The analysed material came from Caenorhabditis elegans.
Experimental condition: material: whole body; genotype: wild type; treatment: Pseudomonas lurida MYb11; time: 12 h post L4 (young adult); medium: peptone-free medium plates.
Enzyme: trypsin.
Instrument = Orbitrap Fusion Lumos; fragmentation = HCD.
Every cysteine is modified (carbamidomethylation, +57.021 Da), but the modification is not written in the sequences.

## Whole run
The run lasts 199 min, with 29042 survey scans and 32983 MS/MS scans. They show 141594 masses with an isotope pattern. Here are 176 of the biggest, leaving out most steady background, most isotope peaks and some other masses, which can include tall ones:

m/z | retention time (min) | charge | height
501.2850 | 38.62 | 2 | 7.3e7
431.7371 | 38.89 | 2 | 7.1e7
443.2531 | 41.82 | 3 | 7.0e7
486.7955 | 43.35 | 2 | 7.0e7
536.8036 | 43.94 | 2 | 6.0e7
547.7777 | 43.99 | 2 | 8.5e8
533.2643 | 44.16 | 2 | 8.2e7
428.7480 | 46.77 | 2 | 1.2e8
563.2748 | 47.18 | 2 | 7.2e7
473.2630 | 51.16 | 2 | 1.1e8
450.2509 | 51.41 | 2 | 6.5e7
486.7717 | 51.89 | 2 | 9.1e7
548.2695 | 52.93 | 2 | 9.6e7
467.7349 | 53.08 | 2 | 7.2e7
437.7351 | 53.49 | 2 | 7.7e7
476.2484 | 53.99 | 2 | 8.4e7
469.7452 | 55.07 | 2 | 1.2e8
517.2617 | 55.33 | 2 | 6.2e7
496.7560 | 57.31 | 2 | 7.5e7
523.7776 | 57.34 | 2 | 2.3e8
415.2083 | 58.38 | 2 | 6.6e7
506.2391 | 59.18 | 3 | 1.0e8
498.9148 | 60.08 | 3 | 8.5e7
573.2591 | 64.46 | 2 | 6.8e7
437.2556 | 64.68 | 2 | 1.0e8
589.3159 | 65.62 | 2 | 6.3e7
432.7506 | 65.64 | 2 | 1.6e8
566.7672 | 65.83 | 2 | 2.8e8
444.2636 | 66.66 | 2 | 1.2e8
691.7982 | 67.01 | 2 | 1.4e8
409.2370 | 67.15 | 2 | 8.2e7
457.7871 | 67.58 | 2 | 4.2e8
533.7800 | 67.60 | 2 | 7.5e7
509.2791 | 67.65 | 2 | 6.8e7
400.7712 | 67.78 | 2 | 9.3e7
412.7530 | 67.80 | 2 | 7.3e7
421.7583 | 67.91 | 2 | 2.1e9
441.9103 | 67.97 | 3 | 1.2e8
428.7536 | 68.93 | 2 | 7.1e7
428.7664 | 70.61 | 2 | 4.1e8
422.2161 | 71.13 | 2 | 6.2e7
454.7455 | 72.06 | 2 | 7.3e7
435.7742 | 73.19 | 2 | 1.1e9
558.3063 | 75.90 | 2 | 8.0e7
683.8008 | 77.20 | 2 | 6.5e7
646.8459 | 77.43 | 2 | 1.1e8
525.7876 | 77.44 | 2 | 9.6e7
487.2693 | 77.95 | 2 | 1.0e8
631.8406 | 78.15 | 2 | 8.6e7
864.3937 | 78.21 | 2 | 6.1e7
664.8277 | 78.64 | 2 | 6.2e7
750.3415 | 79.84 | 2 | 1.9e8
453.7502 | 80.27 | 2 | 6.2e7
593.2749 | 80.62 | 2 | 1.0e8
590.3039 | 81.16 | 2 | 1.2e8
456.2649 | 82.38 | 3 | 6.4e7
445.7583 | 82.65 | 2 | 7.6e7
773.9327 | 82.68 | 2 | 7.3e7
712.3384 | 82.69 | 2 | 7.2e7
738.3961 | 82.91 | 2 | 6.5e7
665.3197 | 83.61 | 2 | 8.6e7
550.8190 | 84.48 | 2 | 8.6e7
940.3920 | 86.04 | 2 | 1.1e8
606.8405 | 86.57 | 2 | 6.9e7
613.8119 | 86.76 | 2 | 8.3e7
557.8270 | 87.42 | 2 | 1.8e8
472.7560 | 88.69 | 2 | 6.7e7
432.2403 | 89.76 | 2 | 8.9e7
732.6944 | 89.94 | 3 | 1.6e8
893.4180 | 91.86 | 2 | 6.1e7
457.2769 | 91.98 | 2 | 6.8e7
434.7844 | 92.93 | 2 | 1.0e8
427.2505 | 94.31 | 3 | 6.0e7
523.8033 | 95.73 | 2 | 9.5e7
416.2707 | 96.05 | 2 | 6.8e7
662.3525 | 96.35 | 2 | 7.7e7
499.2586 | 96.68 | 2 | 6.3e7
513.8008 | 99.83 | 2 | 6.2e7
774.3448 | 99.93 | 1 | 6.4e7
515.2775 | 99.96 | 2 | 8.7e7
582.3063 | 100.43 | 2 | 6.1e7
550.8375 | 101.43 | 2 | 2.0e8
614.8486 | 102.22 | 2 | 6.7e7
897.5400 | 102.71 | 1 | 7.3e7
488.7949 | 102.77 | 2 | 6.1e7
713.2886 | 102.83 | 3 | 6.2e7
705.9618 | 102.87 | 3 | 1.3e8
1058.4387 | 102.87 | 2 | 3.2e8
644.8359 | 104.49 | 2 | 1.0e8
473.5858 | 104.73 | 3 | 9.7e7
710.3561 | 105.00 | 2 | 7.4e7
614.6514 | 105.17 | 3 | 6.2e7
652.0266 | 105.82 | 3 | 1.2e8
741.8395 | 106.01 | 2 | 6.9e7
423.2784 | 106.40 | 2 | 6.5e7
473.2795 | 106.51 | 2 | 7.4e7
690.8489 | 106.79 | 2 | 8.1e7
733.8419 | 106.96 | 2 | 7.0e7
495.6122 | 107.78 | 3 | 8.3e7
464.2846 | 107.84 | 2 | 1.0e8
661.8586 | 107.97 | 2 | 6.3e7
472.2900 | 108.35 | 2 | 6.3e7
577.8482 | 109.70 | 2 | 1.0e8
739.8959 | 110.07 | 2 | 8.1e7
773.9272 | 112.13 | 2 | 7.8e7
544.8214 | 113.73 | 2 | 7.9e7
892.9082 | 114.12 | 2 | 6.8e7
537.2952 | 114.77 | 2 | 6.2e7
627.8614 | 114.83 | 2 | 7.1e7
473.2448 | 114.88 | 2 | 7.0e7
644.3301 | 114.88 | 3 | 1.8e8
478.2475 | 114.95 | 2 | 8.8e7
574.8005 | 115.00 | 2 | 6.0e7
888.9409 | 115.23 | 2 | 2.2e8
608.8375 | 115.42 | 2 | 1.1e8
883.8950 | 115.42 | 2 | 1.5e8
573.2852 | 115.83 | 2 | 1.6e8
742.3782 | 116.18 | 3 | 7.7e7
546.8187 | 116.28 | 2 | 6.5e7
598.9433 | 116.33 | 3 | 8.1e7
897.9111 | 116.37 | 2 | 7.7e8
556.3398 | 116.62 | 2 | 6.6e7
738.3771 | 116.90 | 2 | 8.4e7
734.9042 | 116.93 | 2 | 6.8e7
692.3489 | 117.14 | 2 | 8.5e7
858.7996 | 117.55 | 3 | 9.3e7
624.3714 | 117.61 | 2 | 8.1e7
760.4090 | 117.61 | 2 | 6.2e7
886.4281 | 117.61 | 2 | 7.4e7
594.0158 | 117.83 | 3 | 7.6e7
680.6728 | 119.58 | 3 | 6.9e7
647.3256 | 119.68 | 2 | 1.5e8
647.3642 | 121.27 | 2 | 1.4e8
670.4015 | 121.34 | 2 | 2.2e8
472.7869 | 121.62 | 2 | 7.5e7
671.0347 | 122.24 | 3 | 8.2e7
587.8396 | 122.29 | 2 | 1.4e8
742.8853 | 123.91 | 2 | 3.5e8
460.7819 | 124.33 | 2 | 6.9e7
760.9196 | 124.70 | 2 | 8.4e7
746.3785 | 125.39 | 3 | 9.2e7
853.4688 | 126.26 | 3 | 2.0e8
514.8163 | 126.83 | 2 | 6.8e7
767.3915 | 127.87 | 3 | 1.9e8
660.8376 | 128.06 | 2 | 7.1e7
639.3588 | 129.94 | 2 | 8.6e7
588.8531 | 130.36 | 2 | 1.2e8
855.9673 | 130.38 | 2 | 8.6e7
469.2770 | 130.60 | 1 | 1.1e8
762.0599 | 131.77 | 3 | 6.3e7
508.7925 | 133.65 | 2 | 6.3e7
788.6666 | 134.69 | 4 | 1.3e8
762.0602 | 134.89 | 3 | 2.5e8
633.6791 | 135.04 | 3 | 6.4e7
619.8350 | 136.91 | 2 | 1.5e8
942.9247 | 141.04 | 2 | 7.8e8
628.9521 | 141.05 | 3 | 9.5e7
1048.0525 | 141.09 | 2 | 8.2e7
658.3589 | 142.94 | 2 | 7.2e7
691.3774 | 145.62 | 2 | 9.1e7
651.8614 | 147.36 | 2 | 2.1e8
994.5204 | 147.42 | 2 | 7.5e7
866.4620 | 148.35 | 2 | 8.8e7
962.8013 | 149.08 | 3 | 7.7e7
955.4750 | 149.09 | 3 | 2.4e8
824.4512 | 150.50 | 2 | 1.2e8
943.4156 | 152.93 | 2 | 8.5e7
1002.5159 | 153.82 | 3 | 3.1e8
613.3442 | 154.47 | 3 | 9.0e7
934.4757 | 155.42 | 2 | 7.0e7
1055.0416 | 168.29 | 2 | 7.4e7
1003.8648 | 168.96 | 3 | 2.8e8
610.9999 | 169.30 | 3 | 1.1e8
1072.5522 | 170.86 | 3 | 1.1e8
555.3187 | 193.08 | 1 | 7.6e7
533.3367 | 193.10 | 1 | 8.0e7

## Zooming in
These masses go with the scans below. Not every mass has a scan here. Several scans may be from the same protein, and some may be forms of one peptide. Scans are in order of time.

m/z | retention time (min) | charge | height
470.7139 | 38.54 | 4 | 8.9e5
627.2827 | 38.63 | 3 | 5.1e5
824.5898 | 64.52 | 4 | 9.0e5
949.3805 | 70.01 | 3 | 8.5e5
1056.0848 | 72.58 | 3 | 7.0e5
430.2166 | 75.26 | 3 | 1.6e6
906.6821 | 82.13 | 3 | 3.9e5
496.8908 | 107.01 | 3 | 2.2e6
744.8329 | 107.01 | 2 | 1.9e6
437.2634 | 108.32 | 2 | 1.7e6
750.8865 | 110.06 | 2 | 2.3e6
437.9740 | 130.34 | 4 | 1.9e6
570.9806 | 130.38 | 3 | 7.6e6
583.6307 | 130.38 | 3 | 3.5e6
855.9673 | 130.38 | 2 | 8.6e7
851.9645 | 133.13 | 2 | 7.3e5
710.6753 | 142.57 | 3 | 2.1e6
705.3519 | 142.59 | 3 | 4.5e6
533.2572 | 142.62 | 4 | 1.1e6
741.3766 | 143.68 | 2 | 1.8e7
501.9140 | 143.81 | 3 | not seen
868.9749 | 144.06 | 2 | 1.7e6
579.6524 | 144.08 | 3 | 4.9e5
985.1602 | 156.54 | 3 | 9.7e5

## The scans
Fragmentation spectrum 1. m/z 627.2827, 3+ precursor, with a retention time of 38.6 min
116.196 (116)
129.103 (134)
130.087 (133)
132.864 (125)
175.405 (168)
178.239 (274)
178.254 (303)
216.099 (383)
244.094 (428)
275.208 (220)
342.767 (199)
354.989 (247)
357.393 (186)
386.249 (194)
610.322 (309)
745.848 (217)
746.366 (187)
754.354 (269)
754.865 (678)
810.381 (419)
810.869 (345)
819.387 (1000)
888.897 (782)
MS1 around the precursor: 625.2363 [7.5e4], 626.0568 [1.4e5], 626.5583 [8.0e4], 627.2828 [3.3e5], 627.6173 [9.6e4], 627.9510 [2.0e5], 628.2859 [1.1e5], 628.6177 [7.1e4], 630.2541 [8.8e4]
What each peak is:
- b2, 244.094
- y13-NH3(2+), 810.381
- a2, 216.099
- y12(2+), 754.354
- y2, 275.208
- y12-NH3(2+), 745.848
- y1-H2O, 129.103
- y1-NH3, 130.087
First choice: NEECEAEEERLSEKK - possible, 60%

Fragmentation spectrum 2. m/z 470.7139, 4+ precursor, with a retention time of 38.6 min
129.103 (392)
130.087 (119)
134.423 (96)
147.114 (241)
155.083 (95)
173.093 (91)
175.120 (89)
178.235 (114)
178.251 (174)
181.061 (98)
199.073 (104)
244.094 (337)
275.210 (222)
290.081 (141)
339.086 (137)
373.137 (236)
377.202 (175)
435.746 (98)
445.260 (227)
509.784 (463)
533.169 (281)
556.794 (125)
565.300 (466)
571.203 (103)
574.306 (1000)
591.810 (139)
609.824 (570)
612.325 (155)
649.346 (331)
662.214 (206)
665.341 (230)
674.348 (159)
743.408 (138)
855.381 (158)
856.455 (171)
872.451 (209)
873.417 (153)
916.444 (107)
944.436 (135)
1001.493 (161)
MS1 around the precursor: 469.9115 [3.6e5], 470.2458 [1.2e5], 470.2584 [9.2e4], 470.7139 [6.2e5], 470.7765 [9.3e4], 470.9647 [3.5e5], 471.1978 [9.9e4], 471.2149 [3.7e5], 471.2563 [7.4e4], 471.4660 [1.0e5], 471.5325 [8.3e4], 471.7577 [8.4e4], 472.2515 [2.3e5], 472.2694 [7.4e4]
What each peak is:
- y9(2+), 574.306
- y10(2+), 609.824
- y9-H2O(2+), 565.300
- y8(2+), 509.784
- y1-H2O, 129.103
- b2, 244.094
- b4, 533.169
- y1, 147.114
- b3, 373.137
- y11-H2O(2+), 665.341
- y7(2+), 445.260
- y2, 275.210
- b5, 662.214
- y11(2+), 674.348
- int. EC, 290.081
- y1-NH3, 130.087
First choice: NEECEAEEERLSEKK - confident, 99%

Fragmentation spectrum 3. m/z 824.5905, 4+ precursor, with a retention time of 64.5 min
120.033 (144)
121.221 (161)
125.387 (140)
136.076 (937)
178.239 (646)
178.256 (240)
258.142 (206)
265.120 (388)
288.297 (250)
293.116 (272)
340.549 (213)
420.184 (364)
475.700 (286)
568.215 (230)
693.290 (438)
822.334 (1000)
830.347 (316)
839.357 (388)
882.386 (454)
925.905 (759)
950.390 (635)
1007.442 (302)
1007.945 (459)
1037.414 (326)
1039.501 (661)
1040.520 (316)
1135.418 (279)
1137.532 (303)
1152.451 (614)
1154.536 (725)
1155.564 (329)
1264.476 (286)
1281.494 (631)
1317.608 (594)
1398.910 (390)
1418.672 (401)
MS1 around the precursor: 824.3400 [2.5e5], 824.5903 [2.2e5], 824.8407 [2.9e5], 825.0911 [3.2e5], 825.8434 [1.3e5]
What each peak is:
- b6, 822.334
- Imm-Y, 136.076
- y15(2+), 925.905
- y9, 1154.536
- y8, 1039.501
- b7, 950.390
- b10, 1281.494
- b9, 1152.451
- y10, 1317.608
- y16(2+) 13C, 1007.945
- y14(2+), 882.386
- b5, 693.290
- y11, 1418.672
- a2, 265.120
- b8, 1037.414
- y13-NH3(2+), 830.347
- y9-NH3, 1137.532
- y16(2+), 1007.442
- b7(2+), 475.700
- b10-NH3, 1264.476
- b9-NH3, 1135.418
- b2, 293.116
- b9-NH3(2+), 568.215
First choice: YERDEEQSDEYSSEETYDYEQENTKK via the M+1 peak - probable, 90%

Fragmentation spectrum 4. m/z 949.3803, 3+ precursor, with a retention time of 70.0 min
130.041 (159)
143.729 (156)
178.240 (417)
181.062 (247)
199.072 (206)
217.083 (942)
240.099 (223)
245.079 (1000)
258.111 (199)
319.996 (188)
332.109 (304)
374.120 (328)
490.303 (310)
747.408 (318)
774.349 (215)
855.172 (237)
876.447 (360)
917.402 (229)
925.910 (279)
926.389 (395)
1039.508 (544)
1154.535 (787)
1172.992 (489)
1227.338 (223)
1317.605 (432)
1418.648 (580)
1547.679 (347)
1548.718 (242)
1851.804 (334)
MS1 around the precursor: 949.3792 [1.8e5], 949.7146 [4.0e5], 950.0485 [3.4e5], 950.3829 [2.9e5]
What each peak is:
- b2, 245.079
- a2, 217.083
- y9, 1154.535
- y11, 1418.648
- y8, 1039.508
- y19(2+), 1172.992
- y10, 1317.605
- y7, 876.447
- y12, 1547.679
- b3, 374.120
- y6, 747.408
- y4, 490.303
- int. SDE, 332.109
- y15(2+), 925.910
- y15-NH3(2+), 917.402
- int. EQ-H2O, 240.099
- y12(2+), 774.349
- int. EQ, 258.111
First choice: DEEQSDEYSSEETYDYEQENTKK - confident, 99%

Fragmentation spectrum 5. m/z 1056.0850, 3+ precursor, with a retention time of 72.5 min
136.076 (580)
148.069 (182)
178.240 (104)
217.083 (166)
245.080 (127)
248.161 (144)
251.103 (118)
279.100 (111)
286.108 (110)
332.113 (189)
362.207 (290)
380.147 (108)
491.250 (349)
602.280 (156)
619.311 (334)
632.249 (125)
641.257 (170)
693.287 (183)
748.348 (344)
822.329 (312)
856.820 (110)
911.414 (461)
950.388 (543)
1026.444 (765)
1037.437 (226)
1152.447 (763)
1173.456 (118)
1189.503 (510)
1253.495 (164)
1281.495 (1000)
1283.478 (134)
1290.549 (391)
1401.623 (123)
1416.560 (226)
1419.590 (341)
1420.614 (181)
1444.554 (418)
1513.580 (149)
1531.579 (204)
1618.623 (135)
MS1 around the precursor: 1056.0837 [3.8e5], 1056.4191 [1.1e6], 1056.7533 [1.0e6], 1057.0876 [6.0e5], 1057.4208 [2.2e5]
What each peak is:
- b10, 1281.495
- y8, 1026.444
- b9, 1152.447
- Imm-Y, 136.076
- b7, 950.388
- y9, 1189.503
- y7, 911.414
- b11, 1444.554
- y10, 1290.549
- y4, 491.250
- y6, 748.348
- y11, 1419.590
- y5, 619.311
- b6, 822.329
- y3, 362.207
- b8, 1037.437
- a11, 1416.560
- b12, 1531.579
- int. SDE, 332.113
- b5, 693.287
- b10(2+), 641.257
- int. SE, 217.083
- a10, 1253.495
- y5-NH3, 602.280
- b12-H2O, 1513.580
- y2, 248.161
- b13, 1618.623
- int. DE, 245.080
- b10-H2O(2+), 632.249
- int. YS, 251.103
- int. YD, 279.100
- int. EYS, 380.147
First choice: YERDEEQSDEYSSEETYDYEQENTK - confident, 99%

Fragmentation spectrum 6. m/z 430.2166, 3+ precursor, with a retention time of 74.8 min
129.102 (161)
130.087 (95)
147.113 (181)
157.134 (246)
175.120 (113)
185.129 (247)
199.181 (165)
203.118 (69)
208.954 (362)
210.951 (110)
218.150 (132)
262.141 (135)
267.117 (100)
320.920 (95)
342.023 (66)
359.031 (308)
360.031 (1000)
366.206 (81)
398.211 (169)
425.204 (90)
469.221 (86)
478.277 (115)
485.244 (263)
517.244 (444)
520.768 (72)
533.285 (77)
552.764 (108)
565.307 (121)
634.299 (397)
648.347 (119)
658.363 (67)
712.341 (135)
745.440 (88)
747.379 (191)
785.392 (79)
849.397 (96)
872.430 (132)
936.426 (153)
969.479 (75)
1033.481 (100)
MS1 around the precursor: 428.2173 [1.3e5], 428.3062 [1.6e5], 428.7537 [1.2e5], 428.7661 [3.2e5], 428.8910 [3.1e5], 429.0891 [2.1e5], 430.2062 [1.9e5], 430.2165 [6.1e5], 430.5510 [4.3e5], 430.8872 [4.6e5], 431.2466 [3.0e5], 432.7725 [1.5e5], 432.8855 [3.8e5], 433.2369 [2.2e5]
What each peak is:
- y8(2+), 517.244
- y8-CH4SO(2+), 485.244
- b2, 185.129
- a2, 157.134
- y1, 147.113
- y1-H2O, 129.102
- y7, 936.426
- y2, 262.141
- y5, 712.341
- y7-CH4SO, 872.430
- y9(2+), 552.764
- y8, 1033.481
- y6, 849.397
- y1-NH3, 130.087
- y6(2+), 425.204
- y6-CH4SO, 785.392
- y8-CH4SO, 969.479
First choice: LAAPSHW(+3.99)M(+15.99)LDK - probable, 85%

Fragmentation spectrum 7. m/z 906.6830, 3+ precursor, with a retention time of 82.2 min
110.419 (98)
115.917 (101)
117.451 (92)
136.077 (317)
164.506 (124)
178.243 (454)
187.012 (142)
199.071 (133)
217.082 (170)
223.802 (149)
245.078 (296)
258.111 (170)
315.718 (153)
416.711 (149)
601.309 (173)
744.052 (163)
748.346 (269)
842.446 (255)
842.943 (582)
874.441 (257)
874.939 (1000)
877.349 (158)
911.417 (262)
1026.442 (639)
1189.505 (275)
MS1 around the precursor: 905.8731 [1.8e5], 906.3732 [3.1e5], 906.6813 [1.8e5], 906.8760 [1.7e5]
Relative to scan 4, the neutral mass is about 128.09 Da lighter. The peaks in common include that scan's b2. Moved by the same mass: scan 4's y7 to 748.346 (y6 here), y8 to 911.417 (y7 here), y9 to 1026.442 (y8 here), y10 to 1189.505 (y9 here).
What each peak is:
- y8, 1026.442
- Imm-Y, 136.077
- b2, 245.078
- y9, 1189.505
- y6, 748.346
- y7, 911.417
- a2, 217.082
First choice: DEEQSDEYSSEETYDYEQENTK - possible, 60%

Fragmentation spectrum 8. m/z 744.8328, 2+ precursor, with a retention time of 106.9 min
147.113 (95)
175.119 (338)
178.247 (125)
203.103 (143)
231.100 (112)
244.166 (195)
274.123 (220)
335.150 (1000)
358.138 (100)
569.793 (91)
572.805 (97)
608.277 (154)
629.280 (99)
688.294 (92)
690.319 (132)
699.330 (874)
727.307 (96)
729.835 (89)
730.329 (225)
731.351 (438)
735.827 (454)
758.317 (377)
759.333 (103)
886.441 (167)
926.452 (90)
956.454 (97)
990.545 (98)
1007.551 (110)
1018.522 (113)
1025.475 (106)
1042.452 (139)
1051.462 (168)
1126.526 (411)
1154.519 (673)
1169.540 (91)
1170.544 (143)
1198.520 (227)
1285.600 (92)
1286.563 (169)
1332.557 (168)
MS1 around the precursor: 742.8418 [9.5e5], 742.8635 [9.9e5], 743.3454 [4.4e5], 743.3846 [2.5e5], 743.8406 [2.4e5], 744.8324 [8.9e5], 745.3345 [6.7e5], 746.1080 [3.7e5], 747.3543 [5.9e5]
What each peak is:
- y2, 335.150
- b10, 1154.519
- precursor-H2O(2+), 735.827
- y6, 731.351
- a10, 1126.526
- b6, 758.317
- y1, 175.119
- y10-NH3, 1198.520
- b2, 274.123
- y10(2+), 608.277
- b9, 1025.475
- y11(2+), 688.294
First choice: ICFSVEPVAECR with a sodium ion in place of a proton (+21.982 Da) (unlocalised) - probable, 90%

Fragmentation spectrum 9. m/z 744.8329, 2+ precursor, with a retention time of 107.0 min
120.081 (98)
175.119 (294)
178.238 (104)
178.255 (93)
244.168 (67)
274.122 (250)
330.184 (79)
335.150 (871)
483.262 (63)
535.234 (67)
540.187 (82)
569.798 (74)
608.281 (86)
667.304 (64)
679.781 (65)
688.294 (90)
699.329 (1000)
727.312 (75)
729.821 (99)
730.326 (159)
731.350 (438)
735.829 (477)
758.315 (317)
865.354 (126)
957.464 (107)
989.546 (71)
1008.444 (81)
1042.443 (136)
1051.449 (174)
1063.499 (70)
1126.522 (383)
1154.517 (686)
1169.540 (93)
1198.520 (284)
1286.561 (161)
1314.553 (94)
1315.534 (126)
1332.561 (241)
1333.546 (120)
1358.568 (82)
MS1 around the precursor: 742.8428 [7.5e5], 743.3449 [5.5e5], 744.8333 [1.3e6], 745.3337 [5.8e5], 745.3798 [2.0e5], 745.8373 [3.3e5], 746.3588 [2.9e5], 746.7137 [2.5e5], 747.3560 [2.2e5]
The same precursor as scan 8 and at about the same time. The peaks in common include scan 8's b2, b6, b10, y1, y2, y6, y10(2+) and y11(2+).
What each peak is:
- y2, 335.150
- b10, 1154.517
- precursor-H2O(2+), 735.829
- y6, 731.350
- a10, 1126.522
- b6, 758.315
- y1, 175.119
- y10-NH3, 1198.520
- b2, 274.122
- y9-NH3, 1051.449
- a11, 1286.561
- a6, 730.326
- y7-NH3, 865.354
- Imm-F, 120.081
- b11, 1314.553
- y11(2+), 688.294
- y10(2+), 608.281
- y11-NH3, 1358.568
- y4, 535.234
- y11-NH3(2+), 679.781
First choice: ICFSVEPVAECR + a sodium ion in place of a proton (+21.982 Da) (site open) - probable, 90%

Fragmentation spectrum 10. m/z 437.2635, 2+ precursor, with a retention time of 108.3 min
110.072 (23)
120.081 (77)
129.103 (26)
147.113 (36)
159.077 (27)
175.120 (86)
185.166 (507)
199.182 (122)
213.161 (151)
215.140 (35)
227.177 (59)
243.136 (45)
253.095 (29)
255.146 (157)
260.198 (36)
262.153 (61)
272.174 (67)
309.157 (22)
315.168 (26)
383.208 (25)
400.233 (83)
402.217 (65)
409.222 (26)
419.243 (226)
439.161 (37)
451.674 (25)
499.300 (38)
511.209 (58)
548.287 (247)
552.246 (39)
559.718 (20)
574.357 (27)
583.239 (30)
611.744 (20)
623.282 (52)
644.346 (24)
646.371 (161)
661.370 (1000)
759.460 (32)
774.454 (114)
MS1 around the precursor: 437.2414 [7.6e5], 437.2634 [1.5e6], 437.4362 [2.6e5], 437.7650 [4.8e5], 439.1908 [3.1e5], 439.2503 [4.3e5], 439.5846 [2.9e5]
What each peak is:
- y5, 661.370
- a2, 185.166
- y4, 548.287
- y3, 419.243
- y2-NH3, 255.146
- b2, 213.161
- int. IL-CO, 199.182
- y6, 774.454
- y1, 175.120
- Imm-F, 120.081
- y2, 272.174
- y3-NH3, 402.217
- int. IL, 227.177
- int. LE, 243.136
- int. LE-CO, 215.140
- y5-NH3, 644.346
First choice: VILEFPR - confident, 99%

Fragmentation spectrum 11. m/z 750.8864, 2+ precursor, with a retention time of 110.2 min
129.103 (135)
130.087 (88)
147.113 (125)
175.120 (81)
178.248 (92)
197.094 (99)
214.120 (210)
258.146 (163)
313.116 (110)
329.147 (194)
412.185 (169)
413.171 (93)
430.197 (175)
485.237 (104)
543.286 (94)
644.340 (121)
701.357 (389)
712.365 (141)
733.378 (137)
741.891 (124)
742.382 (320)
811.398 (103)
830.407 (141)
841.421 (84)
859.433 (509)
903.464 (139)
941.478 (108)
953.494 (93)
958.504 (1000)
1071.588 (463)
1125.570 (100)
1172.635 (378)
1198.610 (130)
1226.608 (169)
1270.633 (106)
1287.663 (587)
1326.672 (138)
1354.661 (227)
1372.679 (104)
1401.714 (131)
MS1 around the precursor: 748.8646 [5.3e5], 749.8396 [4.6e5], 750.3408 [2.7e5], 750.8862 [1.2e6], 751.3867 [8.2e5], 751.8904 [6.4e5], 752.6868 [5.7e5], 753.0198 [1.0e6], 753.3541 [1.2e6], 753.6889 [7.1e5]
What each peak is: nothing assigned
First choice: no peptide assigned

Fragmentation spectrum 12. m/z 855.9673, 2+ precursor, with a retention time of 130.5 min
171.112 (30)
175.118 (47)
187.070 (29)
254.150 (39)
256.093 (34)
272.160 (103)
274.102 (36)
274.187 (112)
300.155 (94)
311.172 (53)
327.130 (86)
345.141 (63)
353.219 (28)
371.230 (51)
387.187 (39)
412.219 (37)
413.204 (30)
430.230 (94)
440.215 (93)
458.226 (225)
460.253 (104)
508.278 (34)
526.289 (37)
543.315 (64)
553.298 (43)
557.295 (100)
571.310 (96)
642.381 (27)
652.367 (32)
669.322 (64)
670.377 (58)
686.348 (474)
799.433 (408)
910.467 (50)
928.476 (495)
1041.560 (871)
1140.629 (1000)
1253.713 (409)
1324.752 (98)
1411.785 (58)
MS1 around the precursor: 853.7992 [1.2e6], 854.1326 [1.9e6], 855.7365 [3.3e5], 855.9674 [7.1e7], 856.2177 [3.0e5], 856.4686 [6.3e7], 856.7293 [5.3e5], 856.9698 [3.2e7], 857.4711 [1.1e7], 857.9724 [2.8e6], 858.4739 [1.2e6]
What each peak is:
- y10, 1140.629
- y9, 1041.560
- y8, 928.476
- y6, 686.348
- y11, 1253.713
- y7, 799.433
- b5, 458.226
- y2, 274.187
- y4, 460.253
- a3, 272.160
- y12, 1324.752
- b6, 571.310
- a5, 430.230
- b3, 300.155
- b5-H2O, 440.215
- y6-NH3, 669.322
- a6, 543.315
- int. GESA, 345.141
- b7, 670.377
- y13, 1411.785
- int. SAIV, 371.230
- y8-H2O, 910.467
- y1, 175.118
- b6-H2O, 553.298
- b4, 387.187
- int. GES, 274.102
- int. GES-H2O, 256.093
- b7-H2O, 652.367
- b2, 171.112
- int. GE, 187.070
- a7, 642.381
First choice: LGESAIVIELPEGEVR - confident, 99%

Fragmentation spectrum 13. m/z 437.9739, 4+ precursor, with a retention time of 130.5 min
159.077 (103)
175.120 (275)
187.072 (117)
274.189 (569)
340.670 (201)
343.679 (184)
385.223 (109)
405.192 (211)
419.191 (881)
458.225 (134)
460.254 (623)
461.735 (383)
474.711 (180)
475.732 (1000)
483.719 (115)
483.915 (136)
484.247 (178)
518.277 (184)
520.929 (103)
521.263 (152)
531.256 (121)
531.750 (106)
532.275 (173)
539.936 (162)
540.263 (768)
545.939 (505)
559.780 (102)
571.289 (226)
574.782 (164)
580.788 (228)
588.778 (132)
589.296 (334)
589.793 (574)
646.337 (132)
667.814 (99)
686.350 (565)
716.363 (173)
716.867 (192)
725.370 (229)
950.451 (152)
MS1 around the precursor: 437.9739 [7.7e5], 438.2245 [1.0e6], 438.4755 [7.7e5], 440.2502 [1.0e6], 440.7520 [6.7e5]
Against scan 12, this peptide measures about 37.95 Da heavier. Shared peaks include scan 12's b5, y1, y2, y4 and y6.
What each peak is:
- y9(2+), 540.263
- y4, 460.254
- y10(2+), 589.793
- y2, 274.189
- y6, 686.350
- y5, 589.296
- y1, 175.120
- y13(2+), 725.370
- y10-H2O(2+), 580.788
- y5-H2O, 571.289
- y13-H2O(2+) 13C, 716.867
- y6(2+), 343.679
- y8-H2O(2+), 474.711
- y13-H2O(2+), 716.363
- b9, 950.451
- b5, 458.225
- y11(2+), 646.337
- y9-H2O(2+), 531.256
- int. GE, 187.072
- y8(2+), 483.719
- y3-H2O, 385.223
- y9-NH3(2+), 531.750
- int. SA, 159.077
First choice: LGESAIVIELPEGEVR with a calcium ion in place of two protons (+37.947 Da); the site is not settled - probable, 90%

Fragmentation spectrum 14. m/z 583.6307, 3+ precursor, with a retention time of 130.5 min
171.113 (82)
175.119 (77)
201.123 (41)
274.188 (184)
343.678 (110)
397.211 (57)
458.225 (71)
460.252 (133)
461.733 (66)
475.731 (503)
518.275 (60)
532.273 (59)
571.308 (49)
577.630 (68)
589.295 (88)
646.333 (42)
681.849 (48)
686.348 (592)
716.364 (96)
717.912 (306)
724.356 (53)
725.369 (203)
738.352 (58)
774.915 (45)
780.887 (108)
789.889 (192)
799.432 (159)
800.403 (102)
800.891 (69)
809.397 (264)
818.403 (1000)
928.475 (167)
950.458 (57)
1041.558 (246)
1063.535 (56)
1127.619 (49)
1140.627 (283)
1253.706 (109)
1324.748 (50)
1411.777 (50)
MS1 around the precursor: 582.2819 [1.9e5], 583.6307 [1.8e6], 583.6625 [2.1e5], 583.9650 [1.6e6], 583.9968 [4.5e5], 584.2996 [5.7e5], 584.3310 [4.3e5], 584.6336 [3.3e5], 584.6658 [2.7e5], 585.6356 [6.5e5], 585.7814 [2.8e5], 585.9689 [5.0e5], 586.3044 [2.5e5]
Same neutral mass and time as scan 13, whose b9, y2, y4, y5, y6, y6(2+), y11(2+) and y13(2+) recur. So this is probably the same peptide, though this scan can't settle it alone.
What each peak is: nothing assigned
First choice: not identified

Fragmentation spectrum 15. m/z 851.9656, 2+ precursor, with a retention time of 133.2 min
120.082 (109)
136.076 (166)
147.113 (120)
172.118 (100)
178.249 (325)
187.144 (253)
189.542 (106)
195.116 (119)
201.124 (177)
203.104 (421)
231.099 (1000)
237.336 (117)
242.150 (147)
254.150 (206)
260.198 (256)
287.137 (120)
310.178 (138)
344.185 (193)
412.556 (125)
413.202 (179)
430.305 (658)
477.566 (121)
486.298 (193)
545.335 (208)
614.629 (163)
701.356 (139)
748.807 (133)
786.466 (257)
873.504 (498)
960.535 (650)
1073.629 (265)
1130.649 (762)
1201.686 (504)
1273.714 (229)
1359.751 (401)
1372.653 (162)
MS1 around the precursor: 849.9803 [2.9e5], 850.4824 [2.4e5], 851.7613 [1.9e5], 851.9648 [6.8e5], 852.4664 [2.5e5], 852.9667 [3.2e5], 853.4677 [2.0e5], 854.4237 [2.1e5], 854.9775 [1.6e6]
What each peak is:
- b2, 231.099
- y12, 1130.649
- y4, 430.305
- y10, 960.535
- y13, 1201.686
- y9, 873.504
- a2, 203.104
- y15, 1359.751
- y11, 1073.629
- y8, 786.466
- y2, 260.198
- y5, 545.335
- b3, 344.185
- b4-H2O, 413.202
- int. LS, 201.124
- int. AGL, 242.150
- int. SAAG, 287.137
- y1, 147.113
First choice: TELSAAGLSSGAIDGILK - confident, 99%

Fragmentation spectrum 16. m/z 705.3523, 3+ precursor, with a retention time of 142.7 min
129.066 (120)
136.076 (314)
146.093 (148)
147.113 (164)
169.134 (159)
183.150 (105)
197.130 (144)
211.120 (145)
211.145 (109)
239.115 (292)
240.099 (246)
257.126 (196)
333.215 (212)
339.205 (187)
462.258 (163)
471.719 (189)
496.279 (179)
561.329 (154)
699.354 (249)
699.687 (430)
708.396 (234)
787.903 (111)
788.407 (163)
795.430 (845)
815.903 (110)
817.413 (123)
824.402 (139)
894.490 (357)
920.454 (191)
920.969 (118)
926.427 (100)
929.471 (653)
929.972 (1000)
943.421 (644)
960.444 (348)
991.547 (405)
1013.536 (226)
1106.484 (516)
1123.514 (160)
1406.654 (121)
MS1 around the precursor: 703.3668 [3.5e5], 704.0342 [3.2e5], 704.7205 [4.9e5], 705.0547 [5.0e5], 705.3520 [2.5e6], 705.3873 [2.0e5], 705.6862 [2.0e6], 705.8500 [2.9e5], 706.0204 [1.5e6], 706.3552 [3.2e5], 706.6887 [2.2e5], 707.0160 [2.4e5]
What each peak is:
- y16(2+) 13C, 929.972
- y7, 795.430
- y16(2+), 929.471
- b8-NH3, 943.421
- b9-NH3, 1106.484
- precursor-NH3(3+), 699.687
- y9, 991.547
- y8, 894.490
- b8, 960.444
- Imm-Y, 136.076
- b2-H2O, 239.115
- precursor-H2O(3+), 699.354
- b2-NH3, 240.099
- y3, 333.215
- b2, 257.126
- int. QPL, 339.205
- y9(2+), 496.279
- y1, 147.113
- y4, 462.258
- b9, 1123.514
- int. PV-CO, 169.134
- y5, 561.329
- int. PV, 197.130
- y14(2+), 824.402
- b12, 1406.654
- int. PL, 211.145
- int. PL-CO, 183.150
First choice: QQPLQLDDYPVSFVESVK with a sodium ion in place of a proton (+21.982 Da); the site is not settled - probable, 90%

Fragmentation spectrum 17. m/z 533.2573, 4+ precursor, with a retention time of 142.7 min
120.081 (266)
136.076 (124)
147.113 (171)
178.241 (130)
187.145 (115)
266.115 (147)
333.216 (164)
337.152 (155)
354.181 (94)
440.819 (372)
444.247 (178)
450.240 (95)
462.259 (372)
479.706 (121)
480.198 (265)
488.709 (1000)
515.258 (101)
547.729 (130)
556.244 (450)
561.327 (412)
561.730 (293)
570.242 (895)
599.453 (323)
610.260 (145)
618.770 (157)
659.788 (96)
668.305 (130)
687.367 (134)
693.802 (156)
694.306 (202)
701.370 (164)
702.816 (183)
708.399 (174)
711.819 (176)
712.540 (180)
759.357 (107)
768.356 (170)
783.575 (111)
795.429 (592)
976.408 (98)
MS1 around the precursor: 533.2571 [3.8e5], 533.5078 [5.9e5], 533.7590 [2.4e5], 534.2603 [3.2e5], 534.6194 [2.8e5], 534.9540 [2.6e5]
Compared with scan 16, the neutral mass is about 15.97 Da heavier. The peaks in common include scan 16's y1, y3, y4, y5 and y7. Shifted by that mass: that scan's b8 to 976.408.
What each peak is:
- y7, 795.429
- y5, 561.327
- y4, 462.259
- Imm-F, 120.081
- y12-H2O(2+), 702.816
- y4-H2O, 444.247
- y12(2+), 711.819
- b6, 708.399
- y1, 147.113
- y13(2+), 768.356
- y3, 333.216
- b3-NH3, 337.152
- Imm-Y, 136.076
- y13-H2O(2+), 759.357
- b8, 976.408
- b4-NH3, 450.240
- b3, 354.181
First choice: QQPLQLDDYPVSFVESVK plus a calcium ion in place of two protons (+37.947 Da), site not determined - probable, 90%

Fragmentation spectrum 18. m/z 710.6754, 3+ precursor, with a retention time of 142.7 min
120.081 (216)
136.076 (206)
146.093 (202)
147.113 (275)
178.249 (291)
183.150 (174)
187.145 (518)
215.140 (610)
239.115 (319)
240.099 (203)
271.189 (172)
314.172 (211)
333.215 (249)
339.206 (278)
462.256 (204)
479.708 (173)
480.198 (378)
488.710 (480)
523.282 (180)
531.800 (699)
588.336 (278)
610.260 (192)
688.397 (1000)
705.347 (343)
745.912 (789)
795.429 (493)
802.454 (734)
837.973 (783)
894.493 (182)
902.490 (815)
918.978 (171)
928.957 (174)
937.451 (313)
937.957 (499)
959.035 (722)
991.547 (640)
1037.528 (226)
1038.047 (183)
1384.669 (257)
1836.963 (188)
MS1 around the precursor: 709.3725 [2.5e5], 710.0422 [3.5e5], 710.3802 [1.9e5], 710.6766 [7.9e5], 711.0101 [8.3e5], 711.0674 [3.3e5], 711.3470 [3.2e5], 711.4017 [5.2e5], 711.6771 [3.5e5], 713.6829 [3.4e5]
What each peak is:
- y9, 991.547
- y16(2+) 13C, 937.957
- y7, 795.429
- b2-H2O, 239.115
- y16(2+), 937.451
- int. QPL, 339.206
- y1, 147.113
- y3, 333.215
- Imm-F, 120.081
- Imm-Y, 136.076
- y4, 462.256
- b2-NH3, 240.099
- y8, 894.493
First choice: QQPLQLDDYPVSFVESVK + a potassium ion in place of a proton (+37.956 Da) (site open) - possible, 40%

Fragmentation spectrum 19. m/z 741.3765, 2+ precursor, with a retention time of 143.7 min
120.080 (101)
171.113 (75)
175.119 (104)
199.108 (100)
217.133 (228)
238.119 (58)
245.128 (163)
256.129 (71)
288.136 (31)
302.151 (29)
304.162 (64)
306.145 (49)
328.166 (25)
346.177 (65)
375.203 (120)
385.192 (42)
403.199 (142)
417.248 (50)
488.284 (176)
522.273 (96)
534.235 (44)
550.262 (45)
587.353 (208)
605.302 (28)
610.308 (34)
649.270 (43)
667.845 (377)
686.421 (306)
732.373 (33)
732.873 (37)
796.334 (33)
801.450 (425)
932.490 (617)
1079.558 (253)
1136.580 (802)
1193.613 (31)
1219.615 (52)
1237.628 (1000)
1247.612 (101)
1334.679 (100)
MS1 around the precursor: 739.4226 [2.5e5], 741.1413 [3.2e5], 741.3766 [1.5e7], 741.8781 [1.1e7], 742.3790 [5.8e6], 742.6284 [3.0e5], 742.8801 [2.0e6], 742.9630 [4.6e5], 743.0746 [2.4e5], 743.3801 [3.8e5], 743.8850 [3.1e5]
What each peak is:
- y11, 1237.628
- y10, 1136.580
- y8, 932.490
- y7, 801.450
- y12(2+), 667.845
- y6, 686.421
- y9, 1079.558
- a2, 217.133
- y5, 587.353
- y4, 488.284
- b2, 245.128
- b4, 403.199
- a4, 375.203
- y1, 175.119
- Imm-F, 120.080
- int. PT, 199.108
- y12, 1334.679
- a5, 522.273
- int. VA, 171.113
- int. PTG, 256.129
- b3, 346.177
- y2, 304.162
- int. PTG-H2O, 238.119
- y11-H2O, 1219.615
- y3, 417.248
- int. TGF, 306.145
- b5, 550.262
- int. PTGFMD, 649.270
- b4-H2O, 385.192
- precursor-H2O(2+) 13C, 732.873
- y11-H2O(2+), 610.308
- precursor-H2O(2+), 732.373
- b7, 796.334
- int. TGF-H2O, 288.136
- b3-H2O, 328.166
First choice: FPTGFMDVVAIER - confident, 99%

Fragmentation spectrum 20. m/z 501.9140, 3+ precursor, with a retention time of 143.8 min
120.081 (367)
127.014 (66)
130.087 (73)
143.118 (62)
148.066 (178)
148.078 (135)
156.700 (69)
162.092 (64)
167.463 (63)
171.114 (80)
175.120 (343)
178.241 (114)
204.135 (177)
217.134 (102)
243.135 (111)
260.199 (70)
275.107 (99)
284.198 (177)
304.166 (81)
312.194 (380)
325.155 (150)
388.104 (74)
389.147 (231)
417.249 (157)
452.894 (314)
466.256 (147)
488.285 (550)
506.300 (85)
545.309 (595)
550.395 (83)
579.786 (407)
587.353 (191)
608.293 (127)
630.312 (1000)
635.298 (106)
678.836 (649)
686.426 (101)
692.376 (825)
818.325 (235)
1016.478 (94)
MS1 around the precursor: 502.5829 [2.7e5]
Against scan 19, the neutral mass is about 21.98 Da heavier. Shared peaks include that scan's y1, y2, y3, y4, y5 and y6. Moved by the same mass, divided by the ion's charge: that scan's b7 to 818.325, y12(2+) to 678.836.
What each peak is:
- y11(2+), 630.312
- y12(2+), 678.836
- y4, 488.285
- y10(2+), 579.786
- Imm-F, 120.081
- y1, 175.120
- y12(3+), 452.894
- b7, 818.325
- y5, 587.353
- int. VAI, 284.198
- y3, 417.249
- int. IE, 243.135
- a2, 217.134
- y6, 686.426
- y2, 304.166
- int. VA, 171.114
- int. VA-CO, 143.118
First choice: FPTGFMDVVAIER plus a sodium ion in place of a proton (+21.982 Da), site not determined - probable, 90%

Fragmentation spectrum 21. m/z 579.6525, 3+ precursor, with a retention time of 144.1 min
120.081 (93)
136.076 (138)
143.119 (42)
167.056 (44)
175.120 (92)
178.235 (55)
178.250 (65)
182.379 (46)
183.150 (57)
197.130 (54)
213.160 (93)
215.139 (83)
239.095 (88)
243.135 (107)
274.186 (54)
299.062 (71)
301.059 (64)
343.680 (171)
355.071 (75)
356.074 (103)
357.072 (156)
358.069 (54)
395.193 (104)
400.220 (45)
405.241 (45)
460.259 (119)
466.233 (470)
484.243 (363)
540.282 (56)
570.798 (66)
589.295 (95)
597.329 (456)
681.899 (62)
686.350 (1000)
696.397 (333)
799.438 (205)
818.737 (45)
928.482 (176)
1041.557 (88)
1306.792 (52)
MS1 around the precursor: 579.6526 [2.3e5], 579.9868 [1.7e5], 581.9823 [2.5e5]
Compared with scan 12, this peptide measures about 26.02 Da heavier. The peaks in common include scan 12's y1, y2, y4, y6, y7, y8 and y9. Moved by the same mass: scan 12's b2 to 197.130, b5 to 484.243, b6 to 597.329, b7 to 696.397.
What each peak is:
- y6, 686.350
- b5-H2O, 466.233
- b6, 597.329
- b5, 484.243
- b7, 696.397
- y7, 799.438
- y8, 928.482
- y6(2+), 343.680
- y4, 460.259
- int. IE, 243.135
- b4-H2O, 395.193
- y5, 589.295
- int. IV, 213.160
- y1, 175.120
- y9, 1041.557
- int. IE-CO, 215.139
- y2, 274.186
- b2, 197.130
- y7(2+), 400.220
First choice: (+26.02)-LGESAIVIELPEGEVR - probable, 90%

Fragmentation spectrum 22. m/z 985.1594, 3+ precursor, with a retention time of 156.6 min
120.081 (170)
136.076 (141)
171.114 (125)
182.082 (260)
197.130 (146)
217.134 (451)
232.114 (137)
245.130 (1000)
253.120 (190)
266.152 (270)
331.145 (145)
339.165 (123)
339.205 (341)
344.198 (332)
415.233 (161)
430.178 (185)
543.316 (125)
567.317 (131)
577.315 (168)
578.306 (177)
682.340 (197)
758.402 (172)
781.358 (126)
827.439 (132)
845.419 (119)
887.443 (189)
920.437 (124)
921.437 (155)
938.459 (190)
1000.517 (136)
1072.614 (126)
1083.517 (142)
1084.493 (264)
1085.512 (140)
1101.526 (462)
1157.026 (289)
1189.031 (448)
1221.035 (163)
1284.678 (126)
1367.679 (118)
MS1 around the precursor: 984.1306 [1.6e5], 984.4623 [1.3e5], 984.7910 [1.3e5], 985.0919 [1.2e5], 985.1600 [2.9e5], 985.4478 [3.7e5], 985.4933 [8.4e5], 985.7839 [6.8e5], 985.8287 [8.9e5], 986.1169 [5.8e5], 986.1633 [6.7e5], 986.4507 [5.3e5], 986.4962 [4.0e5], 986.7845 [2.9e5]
What each peak is:
- b9, 1101.526
- int. QPL, 339.205
- b9-NH3, 1084.493
- y1, 182.082
- int. PLQLDD, 682.340
- y2, 253.120
- b8, 938.459
- int. PTAC, 430.178
- Imm-F, 120.081
- b5-H2O, 577.315
- b8-NH3, 921.437
- int. ACV, 331.145
- b9-H2O, 1083.517
- Imm-Y, 136.076
- int. PLQLD, 567.317
- y7, 781.358
First choice: QQPLQLDDYPVSFVESVKVPTACVAY - possible, 60%

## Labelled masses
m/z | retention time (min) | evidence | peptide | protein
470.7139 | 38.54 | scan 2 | NEECEAEEERLSEKK | vit-2 (or a close relative)
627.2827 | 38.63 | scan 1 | NEECEAEEERLSEKK (uncertain) | vit-2 (or a close relative), if the peptide is right
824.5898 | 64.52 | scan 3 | YERDEEQSDEYSSEETYDYEQENTKK via the M+1 peak | vit-2
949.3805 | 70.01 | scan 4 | DEEQSDEYSSEETYDYEQENTKK | vit-2
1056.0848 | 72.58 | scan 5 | YERDEEQSDEYSSEETYDYEQENTK | vit-2
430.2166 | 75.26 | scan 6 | LAAPSHW(+3.99)M(+15.99)LDK | rps-4
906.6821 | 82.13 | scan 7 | DEEQSDEYSSEETYDYEQENTK (uncertain) | vit-2, if the peptide is right
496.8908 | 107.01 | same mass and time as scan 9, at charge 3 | ICFSVEPVAECR plus a sodium ion in place of a proton (+21.982 Da), site not determined | vit-2 (or a close relative)
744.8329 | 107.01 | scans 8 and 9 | ICFSVEPVAECR with a sodium ion in place of a proton (+21.982 Da); the site is not settled | vit-2 (or a close relative)
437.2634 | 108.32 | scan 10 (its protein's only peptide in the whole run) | VILEFPR | rsp-2 (rests on one peptide)
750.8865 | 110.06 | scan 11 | unknown | -
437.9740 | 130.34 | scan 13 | LGESAIVIELPEGEVR with a calcium ion in place of two protons (+37.947 Da) (unlocalised) | vit-2
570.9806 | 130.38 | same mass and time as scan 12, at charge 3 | LGESAIVIELPEGEVR | vit-2
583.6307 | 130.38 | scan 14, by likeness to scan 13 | LGESAIVIELPEGEVR with a calcium ion in place of two protons (+37.947 Da) (unlocalised) | vit-2
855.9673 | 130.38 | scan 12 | LGESAIVIELPEGEVR | vit-2
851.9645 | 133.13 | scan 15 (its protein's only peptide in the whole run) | TELSAAGLSSGAIDGILK | 30S ribosomal protein S15 (A0A0K3AVS5) (rests on one peptide)
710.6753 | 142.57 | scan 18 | QQPLQLDDYPVSFVESVK, carrying a potassium ion in place of a proton (+37.956 Da) at an undetermined site (only a guess) | vit-2, if the peptide is right
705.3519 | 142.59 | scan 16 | QQPLQLDDYPVSFVESVK, carrying a sodium ion in place of a proton (+21.982 Da) at an undetermined site | vit-2
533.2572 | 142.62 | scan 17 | QQPLQLDDYPVSFVESVK and a calcium ion in place of two protons (+37.947 Da), position not fixed by the fragments | vit-2
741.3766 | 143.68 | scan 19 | FPTGFMDVVAIER | rps-4
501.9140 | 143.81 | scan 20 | FPTGFMDVVAIER, carrying a sodium ion in place of a proton (+21.982 Da) at an undetermined site | rps-4
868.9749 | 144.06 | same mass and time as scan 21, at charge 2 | (+26.02)-LGESAIVIELPEGEVR | vit-2
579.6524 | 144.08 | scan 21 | (+26.02)-LGESAIVIELPEGEVR | vit-2
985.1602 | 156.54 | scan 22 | QQPLQLDDYPVSFVESVKVPTACVAY (uncertain) | vit-2, if the peptide is right

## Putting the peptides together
- Scans 2, 3, 4, 5, 8, 9, 12, 13, 16, 17 and 21: 7 peptides of Vitellogenin-2 (vit-2, P05690). These scans cover residues 1402-1417, 1473-1487, 1492-1517, 1543-1554 and 1588-1605 of its 1613 residues. 2 of the peptides could also come from a close relative. Scans 1, 7, 18 and 22 may belong here too.
- Scans 6, 19 and 20: 2 peptides of Small ribosomal subunit protein eS4 (rps-4, Q9N3X2). These scans cover residues 11-21 and 81-93 of its 259 residues.